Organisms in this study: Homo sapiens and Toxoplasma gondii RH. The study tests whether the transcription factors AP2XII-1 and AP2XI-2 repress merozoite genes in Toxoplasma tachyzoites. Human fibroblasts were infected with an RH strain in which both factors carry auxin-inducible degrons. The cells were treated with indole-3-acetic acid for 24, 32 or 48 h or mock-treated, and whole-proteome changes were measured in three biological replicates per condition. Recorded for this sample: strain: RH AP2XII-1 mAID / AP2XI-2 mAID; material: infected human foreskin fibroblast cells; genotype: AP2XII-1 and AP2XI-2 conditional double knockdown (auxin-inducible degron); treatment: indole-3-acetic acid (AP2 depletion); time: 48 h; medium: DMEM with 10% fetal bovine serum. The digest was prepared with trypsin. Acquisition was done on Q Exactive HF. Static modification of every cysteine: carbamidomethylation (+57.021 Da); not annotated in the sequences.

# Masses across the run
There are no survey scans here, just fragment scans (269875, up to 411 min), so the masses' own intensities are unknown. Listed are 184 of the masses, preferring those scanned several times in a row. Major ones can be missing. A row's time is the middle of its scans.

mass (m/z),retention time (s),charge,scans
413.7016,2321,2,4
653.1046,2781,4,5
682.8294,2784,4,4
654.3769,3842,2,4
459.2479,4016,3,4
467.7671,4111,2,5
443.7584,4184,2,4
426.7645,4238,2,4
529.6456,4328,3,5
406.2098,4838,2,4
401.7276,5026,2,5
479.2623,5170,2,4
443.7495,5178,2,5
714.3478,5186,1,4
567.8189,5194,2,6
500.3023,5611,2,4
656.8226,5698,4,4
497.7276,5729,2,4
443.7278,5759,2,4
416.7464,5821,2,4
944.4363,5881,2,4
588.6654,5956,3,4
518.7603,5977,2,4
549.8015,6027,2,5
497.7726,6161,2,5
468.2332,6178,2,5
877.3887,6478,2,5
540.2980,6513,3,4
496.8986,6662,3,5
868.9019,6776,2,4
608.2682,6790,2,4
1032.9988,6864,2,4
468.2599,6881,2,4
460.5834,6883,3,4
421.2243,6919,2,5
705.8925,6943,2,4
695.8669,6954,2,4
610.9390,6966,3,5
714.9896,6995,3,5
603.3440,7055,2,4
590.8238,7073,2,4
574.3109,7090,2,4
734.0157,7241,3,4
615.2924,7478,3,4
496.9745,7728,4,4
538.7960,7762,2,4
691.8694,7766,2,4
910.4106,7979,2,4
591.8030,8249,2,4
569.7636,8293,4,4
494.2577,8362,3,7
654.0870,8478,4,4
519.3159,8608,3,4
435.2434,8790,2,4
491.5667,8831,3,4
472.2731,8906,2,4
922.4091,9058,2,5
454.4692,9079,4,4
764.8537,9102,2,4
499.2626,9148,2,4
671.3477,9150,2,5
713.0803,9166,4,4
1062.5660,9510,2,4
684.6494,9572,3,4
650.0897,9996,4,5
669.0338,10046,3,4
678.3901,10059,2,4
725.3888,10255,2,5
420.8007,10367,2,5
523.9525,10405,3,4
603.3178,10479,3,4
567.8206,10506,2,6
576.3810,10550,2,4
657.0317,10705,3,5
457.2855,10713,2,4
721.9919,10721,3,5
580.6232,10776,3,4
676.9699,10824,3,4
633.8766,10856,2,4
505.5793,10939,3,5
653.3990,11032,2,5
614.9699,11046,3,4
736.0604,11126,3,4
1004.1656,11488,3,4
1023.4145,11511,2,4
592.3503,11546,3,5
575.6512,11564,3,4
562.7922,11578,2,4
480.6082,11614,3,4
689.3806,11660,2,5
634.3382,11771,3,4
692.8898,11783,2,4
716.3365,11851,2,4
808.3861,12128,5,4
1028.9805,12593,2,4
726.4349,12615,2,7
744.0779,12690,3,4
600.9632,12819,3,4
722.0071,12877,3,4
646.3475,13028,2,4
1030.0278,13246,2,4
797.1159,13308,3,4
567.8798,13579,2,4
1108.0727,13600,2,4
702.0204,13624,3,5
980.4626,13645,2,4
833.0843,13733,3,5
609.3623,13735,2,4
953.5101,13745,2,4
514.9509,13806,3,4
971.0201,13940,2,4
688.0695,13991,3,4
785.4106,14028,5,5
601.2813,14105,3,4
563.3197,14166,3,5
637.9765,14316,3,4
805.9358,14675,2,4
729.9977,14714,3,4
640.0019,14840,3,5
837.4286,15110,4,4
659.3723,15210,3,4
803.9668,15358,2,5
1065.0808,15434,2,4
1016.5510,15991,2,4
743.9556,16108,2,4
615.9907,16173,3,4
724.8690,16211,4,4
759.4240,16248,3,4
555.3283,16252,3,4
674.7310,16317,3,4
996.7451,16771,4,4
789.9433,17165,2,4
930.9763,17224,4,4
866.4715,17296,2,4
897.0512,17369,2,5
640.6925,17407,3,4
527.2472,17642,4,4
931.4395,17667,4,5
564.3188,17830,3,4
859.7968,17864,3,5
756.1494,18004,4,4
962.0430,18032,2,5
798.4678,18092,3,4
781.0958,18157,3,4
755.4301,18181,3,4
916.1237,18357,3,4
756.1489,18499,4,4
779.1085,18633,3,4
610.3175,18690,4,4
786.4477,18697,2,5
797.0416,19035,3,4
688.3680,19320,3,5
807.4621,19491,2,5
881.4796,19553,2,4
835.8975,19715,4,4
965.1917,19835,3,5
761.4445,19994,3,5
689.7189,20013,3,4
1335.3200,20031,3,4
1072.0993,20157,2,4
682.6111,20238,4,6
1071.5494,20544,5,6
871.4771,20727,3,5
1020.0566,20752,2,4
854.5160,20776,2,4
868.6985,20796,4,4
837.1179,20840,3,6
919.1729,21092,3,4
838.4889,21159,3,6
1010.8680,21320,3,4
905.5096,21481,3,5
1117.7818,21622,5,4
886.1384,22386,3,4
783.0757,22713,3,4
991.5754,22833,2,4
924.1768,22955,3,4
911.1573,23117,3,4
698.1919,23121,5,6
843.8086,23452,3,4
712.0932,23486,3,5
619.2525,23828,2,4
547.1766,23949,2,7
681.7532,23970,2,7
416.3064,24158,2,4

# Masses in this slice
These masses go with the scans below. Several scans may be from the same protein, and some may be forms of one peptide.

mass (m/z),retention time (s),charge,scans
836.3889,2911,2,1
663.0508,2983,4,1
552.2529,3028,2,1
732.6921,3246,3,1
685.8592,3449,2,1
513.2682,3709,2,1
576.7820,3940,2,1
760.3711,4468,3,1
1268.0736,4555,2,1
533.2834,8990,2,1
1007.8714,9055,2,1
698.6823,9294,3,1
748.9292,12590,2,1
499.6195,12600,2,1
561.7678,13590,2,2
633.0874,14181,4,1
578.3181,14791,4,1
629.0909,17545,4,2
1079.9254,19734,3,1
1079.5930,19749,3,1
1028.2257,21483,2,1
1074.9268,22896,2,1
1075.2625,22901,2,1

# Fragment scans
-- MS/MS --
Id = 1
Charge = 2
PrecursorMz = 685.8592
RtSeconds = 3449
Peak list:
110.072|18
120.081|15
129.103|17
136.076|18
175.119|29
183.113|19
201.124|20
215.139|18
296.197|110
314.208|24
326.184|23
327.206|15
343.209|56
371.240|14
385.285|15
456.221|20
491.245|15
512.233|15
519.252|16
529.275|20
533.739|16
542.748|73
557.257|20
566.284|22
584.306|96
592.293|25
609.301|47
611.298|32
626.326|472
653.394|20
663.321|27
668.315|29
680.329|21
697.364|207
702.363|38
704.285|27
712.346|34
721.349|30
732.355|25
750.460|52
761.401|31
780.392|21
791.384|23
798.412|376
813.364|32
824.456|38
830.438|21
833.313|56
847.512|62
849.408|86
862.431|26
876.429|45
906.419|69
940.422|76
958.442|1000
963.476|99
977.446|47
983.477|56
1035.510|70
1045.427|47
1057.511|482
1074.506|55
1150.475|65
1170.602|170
ID: VTLVCTAPGEPAR (prob. 0.99)
Identified fragments: 175.119 y1, 343.209 y3, 529.275 y5, 626.326 y6, 697.364 y7, 798.412 y8, 958.442 y9, 1057.511 y10, 1170.602 y11, 201.124 b2, 314.208 b3, 326.184 y3-17, 609.301 y6-17, 183.113 b2-18, 296.197 b3-18, 215.139 internal-TL

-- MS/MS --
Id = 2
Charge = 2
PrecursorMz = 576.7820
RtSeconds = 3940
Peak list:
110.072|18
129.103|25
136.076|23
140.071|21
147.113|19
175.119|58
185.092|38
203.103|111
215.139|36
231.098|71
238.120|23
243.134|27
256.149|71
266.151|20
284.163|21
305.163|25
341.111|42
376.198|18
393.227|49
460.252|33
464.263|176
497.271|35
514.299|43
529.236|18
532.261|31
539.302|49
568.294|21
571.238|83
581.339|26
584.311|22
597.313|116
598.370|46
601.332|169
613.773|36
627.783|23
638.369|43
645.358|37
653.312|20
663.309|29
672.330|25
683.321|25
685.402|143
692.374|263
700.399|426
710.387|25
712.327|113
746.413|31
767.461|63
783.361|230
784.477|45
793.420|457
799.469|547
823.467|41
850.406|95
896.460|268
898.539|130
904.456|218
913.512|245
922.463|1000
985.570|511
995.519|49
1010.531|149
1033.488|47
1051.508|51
ID: TEETDIAAFR (prob. 0.99)
Identified fragments: 175.119 y1, 393.227 y3, 464.263 y4, 692.374 y6, 793.420 y7, 922.463 y8, 1051.508 y9, 231.098 b2, 305.163 y2-17, 376.198 y3-17, 904.456 y8-18, 1033.488 y9-18, 203.103 a2
Likely interfering peptide: APSVVVSPIER, 2+, precursor 577.33. Ions: 514.299 y4, 601.332 y5, 700.399 y6, 799.469 y7, 898.539 y8, 985.570 y9

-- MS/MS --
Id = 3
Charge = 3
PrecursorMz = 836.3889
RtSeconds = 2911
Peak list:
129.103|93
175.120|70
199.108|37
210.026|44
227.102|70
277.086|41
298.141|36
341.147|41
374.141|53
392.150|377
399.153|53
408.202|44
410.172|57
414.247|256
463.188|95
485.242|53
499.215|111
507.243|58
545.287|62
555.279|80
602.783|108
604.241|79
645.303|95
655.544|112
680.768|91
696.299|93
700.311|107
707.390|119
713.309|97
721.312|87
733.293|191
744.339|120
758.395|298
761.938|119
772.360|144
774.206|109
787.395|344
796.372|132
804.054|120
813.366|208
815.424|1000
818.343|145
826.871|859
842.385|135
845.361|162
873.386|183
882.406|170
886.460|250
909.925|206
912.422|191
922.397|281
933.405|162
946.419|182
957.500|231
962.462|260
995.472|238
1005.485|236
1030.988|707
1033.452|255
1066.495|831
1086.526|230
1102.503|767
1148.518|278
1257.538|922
ID: GDTTAASSSRDEELEAAGPADEAKK picked at isotope +1 (prob. 0.90)
Identified fragments: 758.395 y7, 815.424 y8, 886.460 y9, 957.500 y10, 1086.526 y11, 995.472 y19^2+, 1030.988 y20^2+, 1066.495 y21^2+, 129.103 y1-18, 499.215 b6-18, 341.147 internal-GPAD

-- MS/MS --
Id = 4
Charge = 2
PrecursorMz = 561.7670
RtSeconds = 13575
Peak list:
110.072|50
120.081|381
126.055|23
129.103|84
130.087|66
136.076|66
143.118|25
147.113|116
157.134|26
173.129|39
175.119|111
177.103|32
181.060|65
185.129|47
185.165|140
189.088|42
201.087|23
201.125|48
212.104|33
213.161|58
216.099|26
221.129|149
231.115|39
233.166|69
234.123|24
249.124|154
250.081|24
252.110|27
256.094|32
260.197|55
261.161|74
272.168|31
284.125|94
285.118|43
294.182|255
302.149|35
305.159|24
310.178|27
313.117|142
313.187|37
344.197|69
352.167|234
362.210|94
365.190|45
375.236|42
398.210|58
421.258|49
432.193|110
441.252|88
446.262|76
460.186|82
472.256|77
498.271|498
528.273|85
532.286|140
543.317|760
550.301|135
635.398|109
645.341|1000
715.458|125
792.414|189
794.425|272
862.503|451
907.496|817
ID: ESGGFFGFFK (prob. 0.99)
Identified fragments: 147.113 y1, 294.182 y2, 441.252 y3, 498.271 y4, 645.341 y5, 792.414 y6, 129.103 y1-18, 130.087 y1-17, 256.094 b3-18, 313.117 b4-18, 460.186 b5-18, 189.088 a2, 352.167 internal-GFF, 120.081 imm(F)

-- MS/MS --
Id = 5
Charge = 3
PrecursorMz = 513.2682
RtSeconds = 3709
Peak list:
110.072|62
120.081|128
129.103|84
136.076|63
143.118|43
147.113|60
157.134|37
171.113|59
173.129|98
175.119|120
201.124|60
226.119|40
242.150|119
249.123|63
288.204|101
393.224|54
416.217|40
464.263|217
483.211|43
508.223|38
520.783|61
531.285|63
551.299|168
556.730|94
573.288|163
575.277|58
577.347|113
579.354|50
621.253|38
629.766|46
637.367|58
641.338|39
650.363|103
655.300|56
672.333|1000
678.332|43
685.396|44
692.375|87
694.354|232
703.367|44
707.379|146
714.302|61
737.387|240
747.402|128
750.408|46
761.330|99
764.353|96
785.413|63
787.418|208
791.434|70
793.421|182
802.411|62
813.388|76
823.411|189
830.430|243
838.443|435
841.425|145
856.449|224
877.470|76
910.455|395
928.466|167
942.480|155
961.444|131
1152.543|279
Compared with scan 2, this peptide measures about 385.23 Da heavier. Shared peaks include that scan's y1, y3, y4, y6 and y7.
ID: TVGKTEETDIAAFR (prob. 0.99)
Identified fragments: 175.119 y1, 393.224 y3, 464.263 y4, 577.347 y5, 692.375 y6, 793.421 y7, 201.124 b2, 961.444 b9, 573.288 b11^2+, 173.129 a2, 416.217 internal-GKTE, 120.081 imm(F)

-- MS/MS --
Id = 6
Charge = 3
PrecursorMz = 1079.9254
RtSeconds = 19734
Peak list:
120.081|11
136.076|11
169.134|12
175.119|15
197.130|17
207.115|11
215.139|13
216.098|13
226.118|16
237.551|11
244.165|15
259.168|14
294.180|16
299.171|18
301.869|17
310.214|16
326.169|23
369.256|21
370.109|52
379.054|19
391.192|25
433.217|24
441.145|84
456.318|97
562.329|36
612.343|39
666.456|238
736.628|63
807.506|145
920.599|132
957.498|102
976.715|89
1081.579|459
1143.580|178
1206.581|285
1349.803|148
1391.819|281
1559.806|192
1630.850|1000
ID: RVLPVELIGTEALQSPTLLNAM(ox)LEQIESR picked at isotope +1 (prob. 0.85)
Identified fragments: 175.119 y1, 391.192 y3, 1206.581 y10, 1630.850 y14, 369.256 b3, 807.506 b7, 920.599 b8, 1391.819 b13, 957.498 y8-64, 169.134 internal-PV-28, 197.130 internal-PV, 215.139 internal-TL, 216.098 internal-QS, 299.171 internal-LNA, 310.214 internal-VLP, 326.169 internal-PVE

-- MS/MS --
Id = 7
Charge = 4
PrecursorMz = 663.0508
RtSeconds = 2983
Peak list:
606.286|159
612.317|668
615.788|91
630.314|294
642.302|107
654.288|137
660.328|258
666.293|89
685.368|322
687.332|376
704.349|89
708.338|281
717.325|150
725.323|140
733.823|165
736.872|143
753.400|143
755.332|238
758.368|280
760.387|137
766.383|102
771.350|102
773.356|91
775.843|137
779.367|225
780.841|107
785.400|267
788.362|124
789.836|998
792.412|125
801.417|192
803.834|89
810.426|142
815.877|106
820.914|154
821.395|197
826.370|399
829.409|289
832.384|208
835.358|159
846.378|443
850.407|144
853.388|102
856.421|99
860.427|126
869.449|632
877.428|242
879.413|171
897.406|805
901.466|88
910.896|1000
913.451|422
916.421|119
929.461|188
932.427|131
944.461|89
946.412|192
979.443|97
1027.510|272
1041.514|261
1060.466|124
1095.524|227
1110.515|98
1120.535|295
ID: DRGDTTAASSSRDEELEAAGPADEAK (prob. 0.90)
Identified fragments: 630.314 y6, 687.332 y7, 758.368 y8, 829.409 y9, 717.325 b7, 788.362 b8, 725.323 b14^2+, 789.836 b15^2+, 846.378 b16^2+, 910.896 b17^2+, 946.412 b18^2+, 780.841 b15-18^2+

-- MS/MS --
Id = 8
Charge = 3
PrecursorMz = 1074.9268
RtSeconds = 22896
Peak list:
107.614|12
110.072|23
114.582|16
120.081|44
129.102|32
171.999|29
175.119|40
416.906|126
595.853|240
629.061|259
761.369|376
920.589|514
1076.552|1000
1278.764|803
ID: RVLPVELIGTEALQSPTLLN(deam)AMLEQIESR picked at isotope +1 (prob. 0.40); alternatively RVLPVELIGTEALQSPTLLNAMLEQIESR picked at isotope +2 (prob. 0.20)
Identified fragments (first sequence): 175.119 y1, 761.369 y6, 1076.552 y9, 920.589 b8, 1278.764 b12, 120.081 b2-17^2+, 595.853 b11-17^2+

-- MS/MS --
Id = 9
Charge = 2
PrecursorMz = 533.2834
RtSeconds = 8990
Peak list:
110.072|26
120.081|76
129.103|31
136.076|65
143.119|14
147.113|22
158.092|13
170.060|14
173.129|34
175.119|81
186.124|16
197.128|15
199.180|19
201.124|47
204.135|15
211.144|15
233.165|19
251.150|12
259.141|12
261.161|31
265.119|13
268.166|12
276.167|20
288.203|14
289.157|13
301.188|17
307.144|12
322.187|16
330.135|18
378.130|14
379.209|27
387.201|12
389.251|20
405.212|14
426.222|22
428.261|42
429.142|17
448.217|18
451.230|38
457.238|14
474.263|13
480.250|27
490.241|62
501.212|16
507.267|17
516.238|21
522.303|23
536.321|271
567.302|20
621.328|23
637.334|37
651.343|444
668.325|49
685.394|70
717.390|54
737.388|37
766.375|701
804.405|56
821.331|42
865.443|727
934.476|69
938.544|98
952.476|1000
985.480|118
ID: LSVDDFLTR (prob. 0.99)
Identified fragments: 175.119 y1, 276.167 y2, 389.251 y3, 536.321 y4, 651.343 y5, 766.375 y6, 865.443 y7, 952.476 y8, 201.124 b2, 158.092 y1-17, 259.141 y2-17, 173.129 a2, 233.165 internal-FL-28, 261.161 internal-FL, 378.130 internal-DDF, 120.081 imm(F)

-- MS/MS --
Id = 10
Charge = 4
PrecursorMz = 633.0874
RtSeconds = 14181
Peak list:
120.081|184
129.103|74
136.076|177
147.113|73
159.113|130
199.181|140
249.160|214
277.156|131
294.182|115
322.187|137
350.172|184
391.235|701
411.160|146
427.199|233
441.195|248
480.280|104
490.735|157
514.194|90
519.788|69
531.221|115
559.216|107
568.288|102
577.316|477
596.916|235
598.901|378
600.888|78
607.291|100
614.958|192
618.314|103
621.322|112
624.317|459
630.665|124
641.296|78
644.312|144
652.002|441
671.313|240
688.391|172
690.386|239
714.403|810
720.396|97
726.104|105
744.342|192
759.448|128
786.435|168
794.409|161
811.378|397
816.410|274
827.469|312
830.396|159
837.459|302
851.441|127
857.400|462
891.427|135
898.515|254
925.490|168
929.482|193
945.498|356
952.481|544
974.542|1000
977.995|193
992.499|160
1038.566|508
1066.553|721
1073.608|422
ID: SVYIIPM(ox)EALEGHVFLPHGYLK (prob. 0.90)
Identified fragments: 147.113 y1, 480.280 y4, 714.403 y6, 827.469 y7, 974.542 y8, 1073.608 y9, 652.002 y17^3+, 350.172 b3, 129.103 y1-18, 159.113 a2, 568.288 internal-PHGYL, 120.081 imm(F), 136.076 imm(Y)

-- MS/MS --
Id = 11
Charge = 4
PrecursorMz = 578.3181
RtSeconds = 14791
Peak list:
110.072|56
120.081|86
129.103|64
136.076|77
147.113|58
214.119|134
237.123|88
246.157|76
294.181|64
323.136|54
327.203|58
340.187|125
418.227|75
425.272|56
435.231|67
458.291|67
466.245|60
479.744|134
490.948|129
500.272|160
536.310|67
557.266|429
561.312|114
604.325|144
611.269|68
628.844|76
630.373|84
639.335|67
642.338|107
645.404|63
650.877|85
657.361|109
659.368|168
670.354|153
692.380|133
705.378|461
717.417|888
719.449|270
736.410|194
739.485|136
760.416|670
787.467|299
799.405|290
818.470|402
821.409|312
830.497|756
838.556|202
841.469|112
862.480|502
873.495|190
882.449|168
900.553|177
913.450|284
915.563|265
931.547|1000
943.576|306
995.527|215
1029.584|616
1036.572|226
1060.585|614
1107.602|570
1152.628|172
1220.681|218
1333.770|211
ID: QTQEAAPLHLLAYLTVRPCK picked at isotope +1 (prob. 0.90)
Identified fragments: 147.113 y1, 659.368 y5, 760.416 y6, 873.495 y7, 1036.572 y8, 1107.602 y9, 1220.681 y10, 1333.770 y11, 490.948 y12^3+, 129.103 y1-18, 642.338 y5-17, 479.744 b9-18^2+, 110.072 imm(H), 136.076 imm(Y)

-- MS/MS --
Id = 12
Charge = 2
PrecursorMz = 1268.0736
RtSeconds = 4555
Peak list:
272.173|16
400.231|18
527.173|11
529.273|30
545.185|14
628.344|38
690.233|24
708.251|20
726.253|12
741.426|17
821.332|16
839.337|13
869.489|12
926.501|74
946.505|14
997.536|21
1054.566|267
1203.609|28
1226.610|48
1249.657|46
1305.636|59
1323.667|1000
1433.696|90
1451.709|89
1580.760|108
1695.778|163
ID: SSDGSEYLDEQPGDGAGQIVEQPR picked at isotope +1 (prob. 0.99)
Identified fragments: 272.173 y2, 400.231 y3, 529.273 y4, 628.344 y5, 741.426 y6, 869.489 y7, 926.501 y8, 997.536 y9, 1054.566 y10, 1226.610 y12, 1323.667 y13, 1451.709 y14, 1580.760 y15, 1695.778 y16, 726.253 b7, 839.337 b8, 1305.636 y13-18, 1433.696 y14-18, 545.185 b6-18, 708.251 b7-18, 821.332 b8-18

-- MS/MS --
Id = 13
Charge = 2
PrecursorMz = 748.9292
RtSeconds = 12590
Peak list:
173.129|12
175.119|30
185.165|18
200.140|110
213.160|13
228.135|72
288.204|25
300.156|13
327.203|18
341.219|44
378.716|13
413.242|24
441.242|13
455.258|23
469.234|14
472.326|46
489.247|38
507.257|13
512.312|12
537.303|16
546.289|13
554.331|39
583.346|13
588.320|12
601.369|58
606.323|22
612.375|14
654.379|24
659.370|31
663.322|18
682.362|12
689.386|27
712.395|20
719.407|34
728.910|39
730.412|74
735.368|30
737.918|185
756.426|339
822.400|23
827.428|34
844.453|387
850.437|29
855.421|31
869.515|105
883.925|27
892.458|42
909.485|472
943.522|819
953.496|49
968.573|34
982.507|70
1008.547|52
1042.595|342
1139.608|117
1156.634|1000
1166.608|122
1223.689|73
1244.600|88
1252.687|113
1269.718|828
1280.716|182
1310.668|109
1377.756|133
ID: NILNVVNEEALLR (prob. 0.99)
Identified fragments: 175.119 y1, 288.204 y2, 472.326 y4, 601.369 y5, 730.412 y6, 844.453 y7, 943.522 y8, 1042.595 y9, 1156.634 y10, 1269.718 y11, 228.135 b2, 341.219 b3, 455.258 b4, 554.331 b5, 712.395 y6-18, 827.428 y7-17, 1139.608 y10-17, 1252.687 y11-17, 537.303 b5-17, 200.140 a2, 327.203 internal-LNV
Likely interfering peptide: LVEAVAANPPGPGTVIPLEELR, 3+, precursor 748.09. Ions: 213.160 b2, 413.242 b4, 512.312 b5, 546.289 y4, 583.346 b6, 654.379 b7, 659.370 y5, 756.426 y6, 869.515 y7, 968.573 y8, 1280.716 y12

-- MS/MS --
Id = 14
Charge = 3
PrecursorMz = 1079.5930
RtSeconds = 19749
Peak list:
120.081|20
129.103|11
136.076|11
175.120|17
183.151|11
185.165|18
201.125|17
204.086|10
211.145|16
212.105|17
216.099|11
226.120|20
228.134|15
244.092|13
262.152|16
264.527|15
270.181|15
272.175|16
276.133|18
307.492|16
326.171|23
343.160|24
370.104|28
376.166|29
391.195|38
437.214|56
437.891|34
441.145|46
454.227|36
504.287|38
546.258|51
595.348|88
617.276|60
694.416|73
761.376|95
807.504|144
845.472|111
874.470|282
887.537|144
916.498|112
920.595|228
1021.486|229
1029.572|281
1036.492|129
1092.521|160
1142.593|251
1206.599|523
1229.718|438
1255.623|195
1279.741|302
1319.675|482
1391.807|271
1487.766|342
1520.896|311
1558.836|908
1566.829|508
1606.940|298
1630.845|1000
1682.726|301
ID: RVLPVELIGTEALQSPTLLNAM(ox)LEQIESR (prob. 0.99)
Identified fragments: 175.120 y1, 262.152 y2, 391.195 y3, 504.287 y4, 761.376 y6, 874.470 y7, 1021.486 y8, 1092.521 y9, 1206.599 y10, 1319.675 y11, 1630.845 y14, 694.416 b6, 807.504 b7, 920.595 b8, 1391.807 b13, 1606.940 b15, 595.348 b11-18^2+, 183.151 internal-LP-28, 211.145 internal-LP, 216.099 internal-QS, 228.134 internal-LN, 326.171 internal-PVE

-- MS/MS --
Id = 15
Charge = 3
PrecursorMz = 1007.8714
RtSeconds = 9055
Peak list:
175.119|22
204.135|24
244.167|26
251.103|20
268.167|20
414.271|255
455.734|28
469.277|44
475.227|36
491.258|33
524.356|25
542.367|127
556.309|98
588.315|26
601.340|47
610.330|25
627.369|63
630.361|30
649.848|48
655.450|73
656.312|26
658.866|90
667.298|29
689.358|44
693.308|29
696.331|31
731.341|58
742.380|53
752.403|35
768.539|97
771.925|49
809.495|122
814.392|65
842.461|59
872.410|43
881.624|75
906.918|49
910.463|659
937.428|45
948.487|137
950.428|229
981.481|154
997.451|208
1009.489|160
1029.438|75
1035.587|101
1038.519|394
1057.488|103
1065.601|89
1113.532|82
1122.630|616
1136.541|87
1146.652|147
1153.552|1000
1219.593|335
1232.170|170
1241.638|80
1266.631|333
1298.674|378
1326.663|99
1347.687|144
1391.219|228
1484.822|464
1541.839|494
ID: AAVSDDGDAVRPTVVEGEDQELLLKPIGK (prob. 0.90)
Identified fragments: 204.135 y2, 414.271 y4, 542.367 y5, 655.450 y6, 768.539 y7, 881.624 y8, 627.369 y11^2+, 1232.170 y23^2+, 1057.488 b11, 1136.541 b12-18, 997.451 b20-18^2+

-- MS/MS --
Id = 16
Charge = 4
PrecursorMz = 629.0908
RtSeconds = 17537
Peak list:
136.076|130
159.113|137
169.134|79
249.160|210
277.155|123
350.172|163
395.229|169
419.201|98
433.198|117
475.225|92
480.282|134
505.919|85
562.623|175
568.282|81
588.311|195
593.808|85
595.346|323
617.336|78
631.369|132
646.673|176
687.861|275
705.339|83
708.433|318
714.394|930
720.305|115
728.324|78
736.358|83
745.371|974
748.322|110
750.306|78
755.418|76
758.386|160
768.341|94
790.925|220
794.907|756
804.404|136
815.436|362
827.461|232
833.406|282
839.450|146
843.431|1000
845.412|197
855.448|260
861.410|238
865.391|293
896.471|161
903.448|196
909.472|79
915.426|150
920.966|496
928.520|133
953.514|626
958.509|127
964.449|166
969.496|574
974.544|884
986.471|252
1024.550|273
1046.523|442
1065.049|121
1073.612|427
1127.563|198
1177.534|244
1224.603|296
Compared with scan 10, this peptide measures about 15.99 Da lighter. Recurring here: scan 10's b3, y4, y6, y7, y8 and y9. Shifted by that mass, divided by the ion's charge: that scan's y17^3+ to 646.673.
ID: SVYIIPMEALEGHVFLPHGYLK (prob. 0.99)
Identified fragments: 480.282 y4, 617.336 y5, 714.394 y6, 827.461 y7, 974.544 y8, 1073.612 y9, 755.418 y13^2+, 790.925 y14^2+, 855.448 y15^2+, 920.966 y16^2+, 969.496 y17^2+, 646.673 y17^3+, 350.172 b3, 1127.563 b20^2+, 159.113 a2, 568.282 internal-PHGYL, 136.076 imm(Y)

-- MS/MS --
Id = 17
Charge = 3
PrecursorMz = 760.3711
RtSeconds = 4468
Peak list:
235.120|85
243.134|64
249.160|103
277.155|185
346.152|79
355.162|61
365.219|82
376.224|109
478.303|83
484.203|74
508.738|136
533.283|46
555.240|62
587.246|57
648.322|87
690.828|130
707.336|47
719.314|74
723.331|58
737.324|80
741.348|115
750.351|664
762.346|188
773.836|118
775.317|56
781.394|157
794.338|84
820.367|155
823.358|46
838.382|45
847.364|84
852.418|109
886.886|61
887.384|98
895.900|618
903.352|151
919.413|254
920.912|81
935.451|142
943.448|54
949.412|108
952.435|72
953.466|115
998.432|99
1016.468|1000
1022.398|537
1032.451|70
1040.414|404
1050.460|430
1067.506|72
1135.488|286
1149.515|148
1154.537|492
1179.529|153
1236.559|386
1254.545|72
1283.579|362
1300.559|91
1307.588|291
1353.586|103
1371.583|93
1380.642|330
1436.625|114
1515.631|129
ID: LYVIPEQEASVTEGDKEDEK (prob. 0.99)
Identified fragments: 648.322 y5, 820.367 y7, 949.412 y8, 1050.460 y9, 1149.515 y10, 1236.559 y11, 1307.588 y12, 1436.625 y13, 847.364 y15^2+, 895.900 y16^2+, 952.435 y17^2+, 277.155 b2, 376.224 b3, 1032.451 y9-18, 773.836 y14-18^2+, 838.382 y15-18^2+, 886.886 y16-18^2+, 887.384 y16-17^2+, 943.448 y17-18^2+, 249.160 a2, 355.162 internal-PEQ, 484.203 internal-PEQE, 555.240 internal-PEQEA
Likely interfering peptide: ELVYPPDYNPEGK, 2+, precursor 760.87. Ions: 243.134 b2, 707.336 y6, 919.413 y8, 1016.468 y9, 1179.529 y10

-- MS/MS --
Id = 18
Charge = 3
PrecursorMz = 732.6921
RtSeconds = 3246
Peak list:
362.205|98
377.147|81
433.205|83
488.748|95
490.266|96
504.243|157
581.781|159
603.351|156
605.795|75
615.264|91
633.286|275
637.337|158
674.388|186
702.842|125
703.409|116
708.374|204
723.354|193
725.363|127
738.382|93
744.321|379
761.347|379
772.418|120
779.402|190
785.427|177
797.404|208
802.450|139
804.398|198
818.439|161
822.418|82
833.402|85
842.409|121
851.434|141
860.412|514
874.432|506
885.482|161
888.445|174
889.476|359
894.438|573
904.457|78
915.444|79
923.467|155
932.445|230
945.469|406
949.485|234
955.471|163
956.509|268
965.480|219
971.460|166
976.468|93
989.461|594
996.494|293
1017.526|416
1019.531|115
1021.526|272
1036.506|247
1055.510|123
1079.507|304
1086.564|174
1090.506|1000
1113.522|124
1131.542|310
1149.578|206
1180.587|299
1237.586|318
ID: GQTPPKENAAADAAIQEADGNK (prob. 0.90)
Identified fragments: 433.205 y4, 504.243 y5, 633.286 y6, 761.347 y7, 874.432 y8, 945.469 y9, 1131.542 y11, 955.471 y19^2+, 738.382 b7, 923.467 b9, 744.321 y7-17, 1113.522 y11-18, 488.748 b10-18^2+, 581.781 b12-18^2+, 637.337 internal-PPKENA
Likely interfering peptide: ALEEAM(ox)QALQSQK, 2+, precursor 731.86. Ions: 362.205 y3, 490.266 y4, 603.351 y5, 674.388 y6, 802.450 y7, 949.485 y8

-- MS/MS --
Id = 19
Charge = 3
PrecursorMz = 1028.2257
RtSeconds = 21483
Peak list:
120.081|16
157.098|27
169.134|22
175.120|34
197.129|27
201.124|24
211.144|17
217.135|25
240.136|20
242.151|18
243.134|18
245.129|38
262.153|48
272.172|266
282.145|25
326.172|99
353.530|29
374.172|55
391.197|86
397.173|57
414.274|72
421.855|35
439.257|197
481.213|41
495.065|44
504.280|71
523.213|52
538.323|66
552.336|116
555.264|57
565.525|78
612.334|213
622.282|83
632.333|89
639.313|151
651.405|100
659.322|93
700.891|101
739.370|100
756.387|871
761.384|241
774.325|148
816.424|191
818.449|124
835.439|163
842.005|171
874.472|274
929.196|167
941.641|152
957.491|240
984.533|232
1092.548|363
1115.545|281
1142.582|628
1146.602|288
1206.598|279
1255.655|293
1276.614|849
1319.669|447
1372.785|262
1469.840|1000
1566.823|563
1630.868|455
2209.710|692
ID: VLPVELIGTEALQSPTLLNAM(ox)LEQIESR picked at isotope +2 (prob. 0.85); alternatively VLPVELIGTEALQ(deam)SPTLLNAM(ox)LEQIESR picked at isotope +1 (prob. 0.05)
Identified fragments (first sequence): 175.120 y1, 262.153 y2, 391.197 y3, 504.280 y4, 632.333 y5, 761.384 y6, 874.472 y7, 1092.548 y9, 1206.598 y10, 1319.669 y11, 1630.868 y14, 538.323 b5, 651.405 b6, 245.129 y2-17, 374.172 y3-17, 1142.582 y10-64, 326.172 internal-PVE, 439.257 internal-LPVE

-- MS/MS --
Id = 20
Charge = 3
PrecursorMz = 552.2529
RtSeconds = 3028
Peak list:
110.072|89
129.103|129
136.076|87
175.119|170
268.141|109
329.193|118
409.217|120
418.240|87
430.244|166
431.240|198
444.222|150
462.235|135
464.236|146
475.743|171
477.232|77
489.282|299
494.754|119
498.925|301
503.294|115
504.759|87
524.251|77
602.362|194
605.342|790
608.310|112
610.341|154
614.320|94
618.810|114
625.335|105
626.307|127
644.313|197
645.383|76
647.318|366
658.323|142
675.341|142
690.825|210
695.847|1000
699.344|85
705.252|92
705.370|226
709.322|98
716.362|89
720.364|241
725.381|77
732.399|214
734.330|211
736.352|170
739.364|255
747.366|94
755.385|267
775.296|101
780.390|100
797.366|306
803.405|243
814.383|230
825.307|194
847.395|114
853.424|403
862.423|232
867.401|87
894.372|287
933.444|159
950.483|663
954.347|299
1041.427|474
ID: GHYSEMPNELNHAR (prob. 0.90)
Identified fragments: 175.119 y1, 610.341 y5, 853.424 y7, 950.483 y8, 475.743 y8^2+, 705.252 b6, 933.444 y8-17, 110.072 imm(H), 136.076 imm(Y)

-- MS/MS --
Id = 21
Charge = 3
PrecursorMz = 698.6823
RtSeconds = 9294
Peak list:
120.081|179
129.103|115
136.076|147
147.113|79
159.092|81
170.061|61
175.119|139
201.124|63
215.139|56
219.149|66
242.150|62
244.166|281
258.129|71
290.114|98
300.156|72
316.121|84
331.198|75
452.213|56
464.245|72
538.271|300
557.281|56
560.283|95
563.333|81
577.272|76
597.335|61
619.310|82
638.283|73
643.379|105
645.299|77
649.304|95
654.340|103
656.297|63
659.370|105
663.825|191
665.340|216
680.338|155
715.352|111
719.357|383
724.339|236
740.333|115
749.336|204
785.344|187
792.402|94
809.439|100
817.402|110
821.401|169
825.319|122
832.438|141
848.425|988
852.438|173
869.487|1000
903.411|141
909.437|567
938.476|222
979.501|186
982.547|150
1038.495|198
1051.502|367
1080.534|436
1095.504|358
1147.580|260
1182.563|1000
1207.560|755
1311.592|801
ID: IGIELAWESGEGGEKPYMK (prob. 0.99)
Identified fragments: 147.113 y1, 538.271 y4, 852.438 y7, 909.437 y8, 1038.495 y9, 1095.504 y10, 1182.563 y11, 1311.592 y12, 656.297 y12^2+, 749.336 y13^2+, 129.103 y1-18, 740.333 y13-18^2+, 300.156 internal-GIE, 136.076 imm(Y), 159.092 imm(W)

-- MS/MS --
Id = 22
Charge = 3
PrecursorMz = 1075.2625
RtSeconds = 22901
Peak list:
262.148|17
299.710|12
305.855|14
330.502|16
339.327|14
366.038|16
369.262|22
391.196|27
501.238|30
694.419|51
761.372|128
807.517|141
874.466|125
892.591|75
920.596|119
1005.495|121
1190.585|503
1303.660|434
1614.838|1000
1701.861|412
ID: RVLPVELIGTEALQSPTLLNAMLEQIESR picked at isotope +3 (prob. 0.85)
Identified fragments: 262.148 y2, 391.196 y3, 761.372 y6, 874.466 y7, 1005.495 y8, 1190.585 y10, 1303.660 y11, 1614.838 y14, 1701.861 y15, 369.262 b3, 694.419 b6, 807.517 b7, 920.596 b8, 892.591 a8

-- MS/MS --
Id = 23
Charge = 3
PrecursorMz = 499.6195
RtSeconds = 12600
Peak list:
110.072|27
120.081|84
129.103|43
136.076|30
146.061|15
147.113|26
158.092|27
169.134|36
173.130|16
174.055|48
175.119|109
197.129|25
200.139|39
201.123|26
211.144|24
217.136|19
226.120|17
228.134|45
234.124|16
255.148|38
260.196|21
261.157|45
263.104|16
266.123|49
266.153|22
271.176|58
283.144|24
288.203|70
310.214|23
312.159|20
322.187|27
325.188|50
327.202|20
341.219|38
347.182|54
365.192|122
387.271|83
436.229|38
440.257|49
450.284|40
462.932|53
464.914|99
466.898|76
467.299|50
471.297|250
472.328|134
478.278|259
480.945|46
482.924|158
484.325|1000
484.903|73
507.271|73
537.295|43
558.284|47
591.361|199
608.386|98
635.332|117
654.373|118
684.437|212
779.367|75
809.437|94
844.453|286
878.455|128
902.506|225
The same neutral mass as scan 13, at another charge and at about the same time. Recurring here: that scan's b2, b3, y1, y2, y4 and y7.
ID: NILNVVNEEALLR (prob. 0.99)
Identified fragments: 175.119 y1, 288.203 y2, 472.328 y4, 844.453 y7, 228.134 b2, 341.219 b3, 158.092 y1-17, 271.176 y2-17, 200.139 a2

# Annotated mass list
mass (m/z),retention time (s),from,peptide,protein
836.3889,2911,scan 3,GDTTAASSSRDEELEAAGPADEAKK picked at isotope +1,Putative transmembrane protein (B9PU35)
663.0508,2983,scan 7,DRGDTTAASSSRDEELEAAGPADEAK,Putative transmembrane protein (B9PU35)
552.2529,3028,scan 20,GHYSEMPNELNHAR,Putative transmembrane protein (B9PU35)
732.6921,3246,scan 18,GQTPPKENAAADAAIQEADGNK,Putative transmembrane protein (B9PU35)
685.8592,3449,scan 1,VTLVCTAPGEPAR,Putative transmembrane protein (B9PU35)
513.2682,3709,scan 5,TVGKTEETDIAAFR,Putative transmembrane protein (B9PU35)
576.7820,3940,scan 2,TEETDIAAFR,Putative transmembrane protein (B9PU35)
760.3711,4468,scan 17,LYVIPEQEASVTEGDKEDEK,Putative transmembrane protein (B9PU35)
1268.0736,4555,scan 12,SSDGSEYLDEQPGDGAGQIVEQPR picked at isotope +1,Putative transmembrane protein (B9PU35)
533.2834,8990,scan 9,LSVDDFLTR,Putative transmembrane protein (B9PU35)
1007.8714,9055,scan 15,AAVSDDGDAVRPTVVEGEDQELLLKPIGK,Putative transmembrane protein (B9PU35)
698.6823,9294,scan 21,IGIELAWESGEGGEKPYMK,Putative transmembrane protein (B9PU35)
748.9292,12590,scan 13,NILNVVNEEALLR,Putative transmembrane protein (B9PU35)
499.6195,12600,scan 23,NILNVVNEEALLR,Putative transmembrane protein (B9PU35)
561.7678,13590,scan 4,ESGGFFGFFK,Putative transmembrane protein (B9PU35)
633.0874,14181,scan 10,SVYIIPM(ox)EALEGHVFLPHGYLK,Putative transmembrane protein (B9PU35)
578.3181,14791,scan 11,QTQEAAPLHLLAYLTVRPCK picked at isotope +1,Putative transmembrane protein (B9PU35)
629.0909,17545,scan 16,SVYIIPMEALEGHVFLPHGYLK,Putative transmembrane protein (B9PU35)
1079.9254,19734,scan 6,RVLPVELIGTEALQSPTLLNAM(ox)LEQIESR picked at isotope +1,Putative transmembrane protein (B9PU35)
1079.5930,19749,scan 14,RVLPVELIGTEALQSPTLLNAM(ox)LEQIESR,Putative transmembrane protein (B9PU35)
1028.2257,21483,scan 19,VLPVELIGTEALQSPTLLNAM(ox)LEQIESR picked at isotope +2,Putative transmembrane protein (B9PU35)
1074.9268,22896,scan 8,RVLPVELIGTEALQSPTLLN(deam)AMLEQIESR picked at isotope +1 (only a guess),"Putative transmembrane protein (B9PU35), if the peptide is right"
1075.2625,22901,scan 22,RVLPVELIGTEALQSPTLLNAMLEQIESR picked at isotope +3,Putative transmembrane protein (B9PU35)

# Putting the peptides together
- Scans 1, 2, 3, 4, 5, 6, 7, 9, 10, 11, 12, 13, 14, 15, 16, 17, 18, 19, 20, 21, 22 and 23: 18 peptides of Putative transmembrane protein (BN1205_044900, B9PU35, Toxoplasma gondii). These scans cover residues 47-73, 98-121, 164-192, 253-265, 271-289, 330-385, 392-400, 404-416, 443-464, 482-495, 536-555, 589-598 and 624-652 of its 877 residues. Scan 8 may belong here too.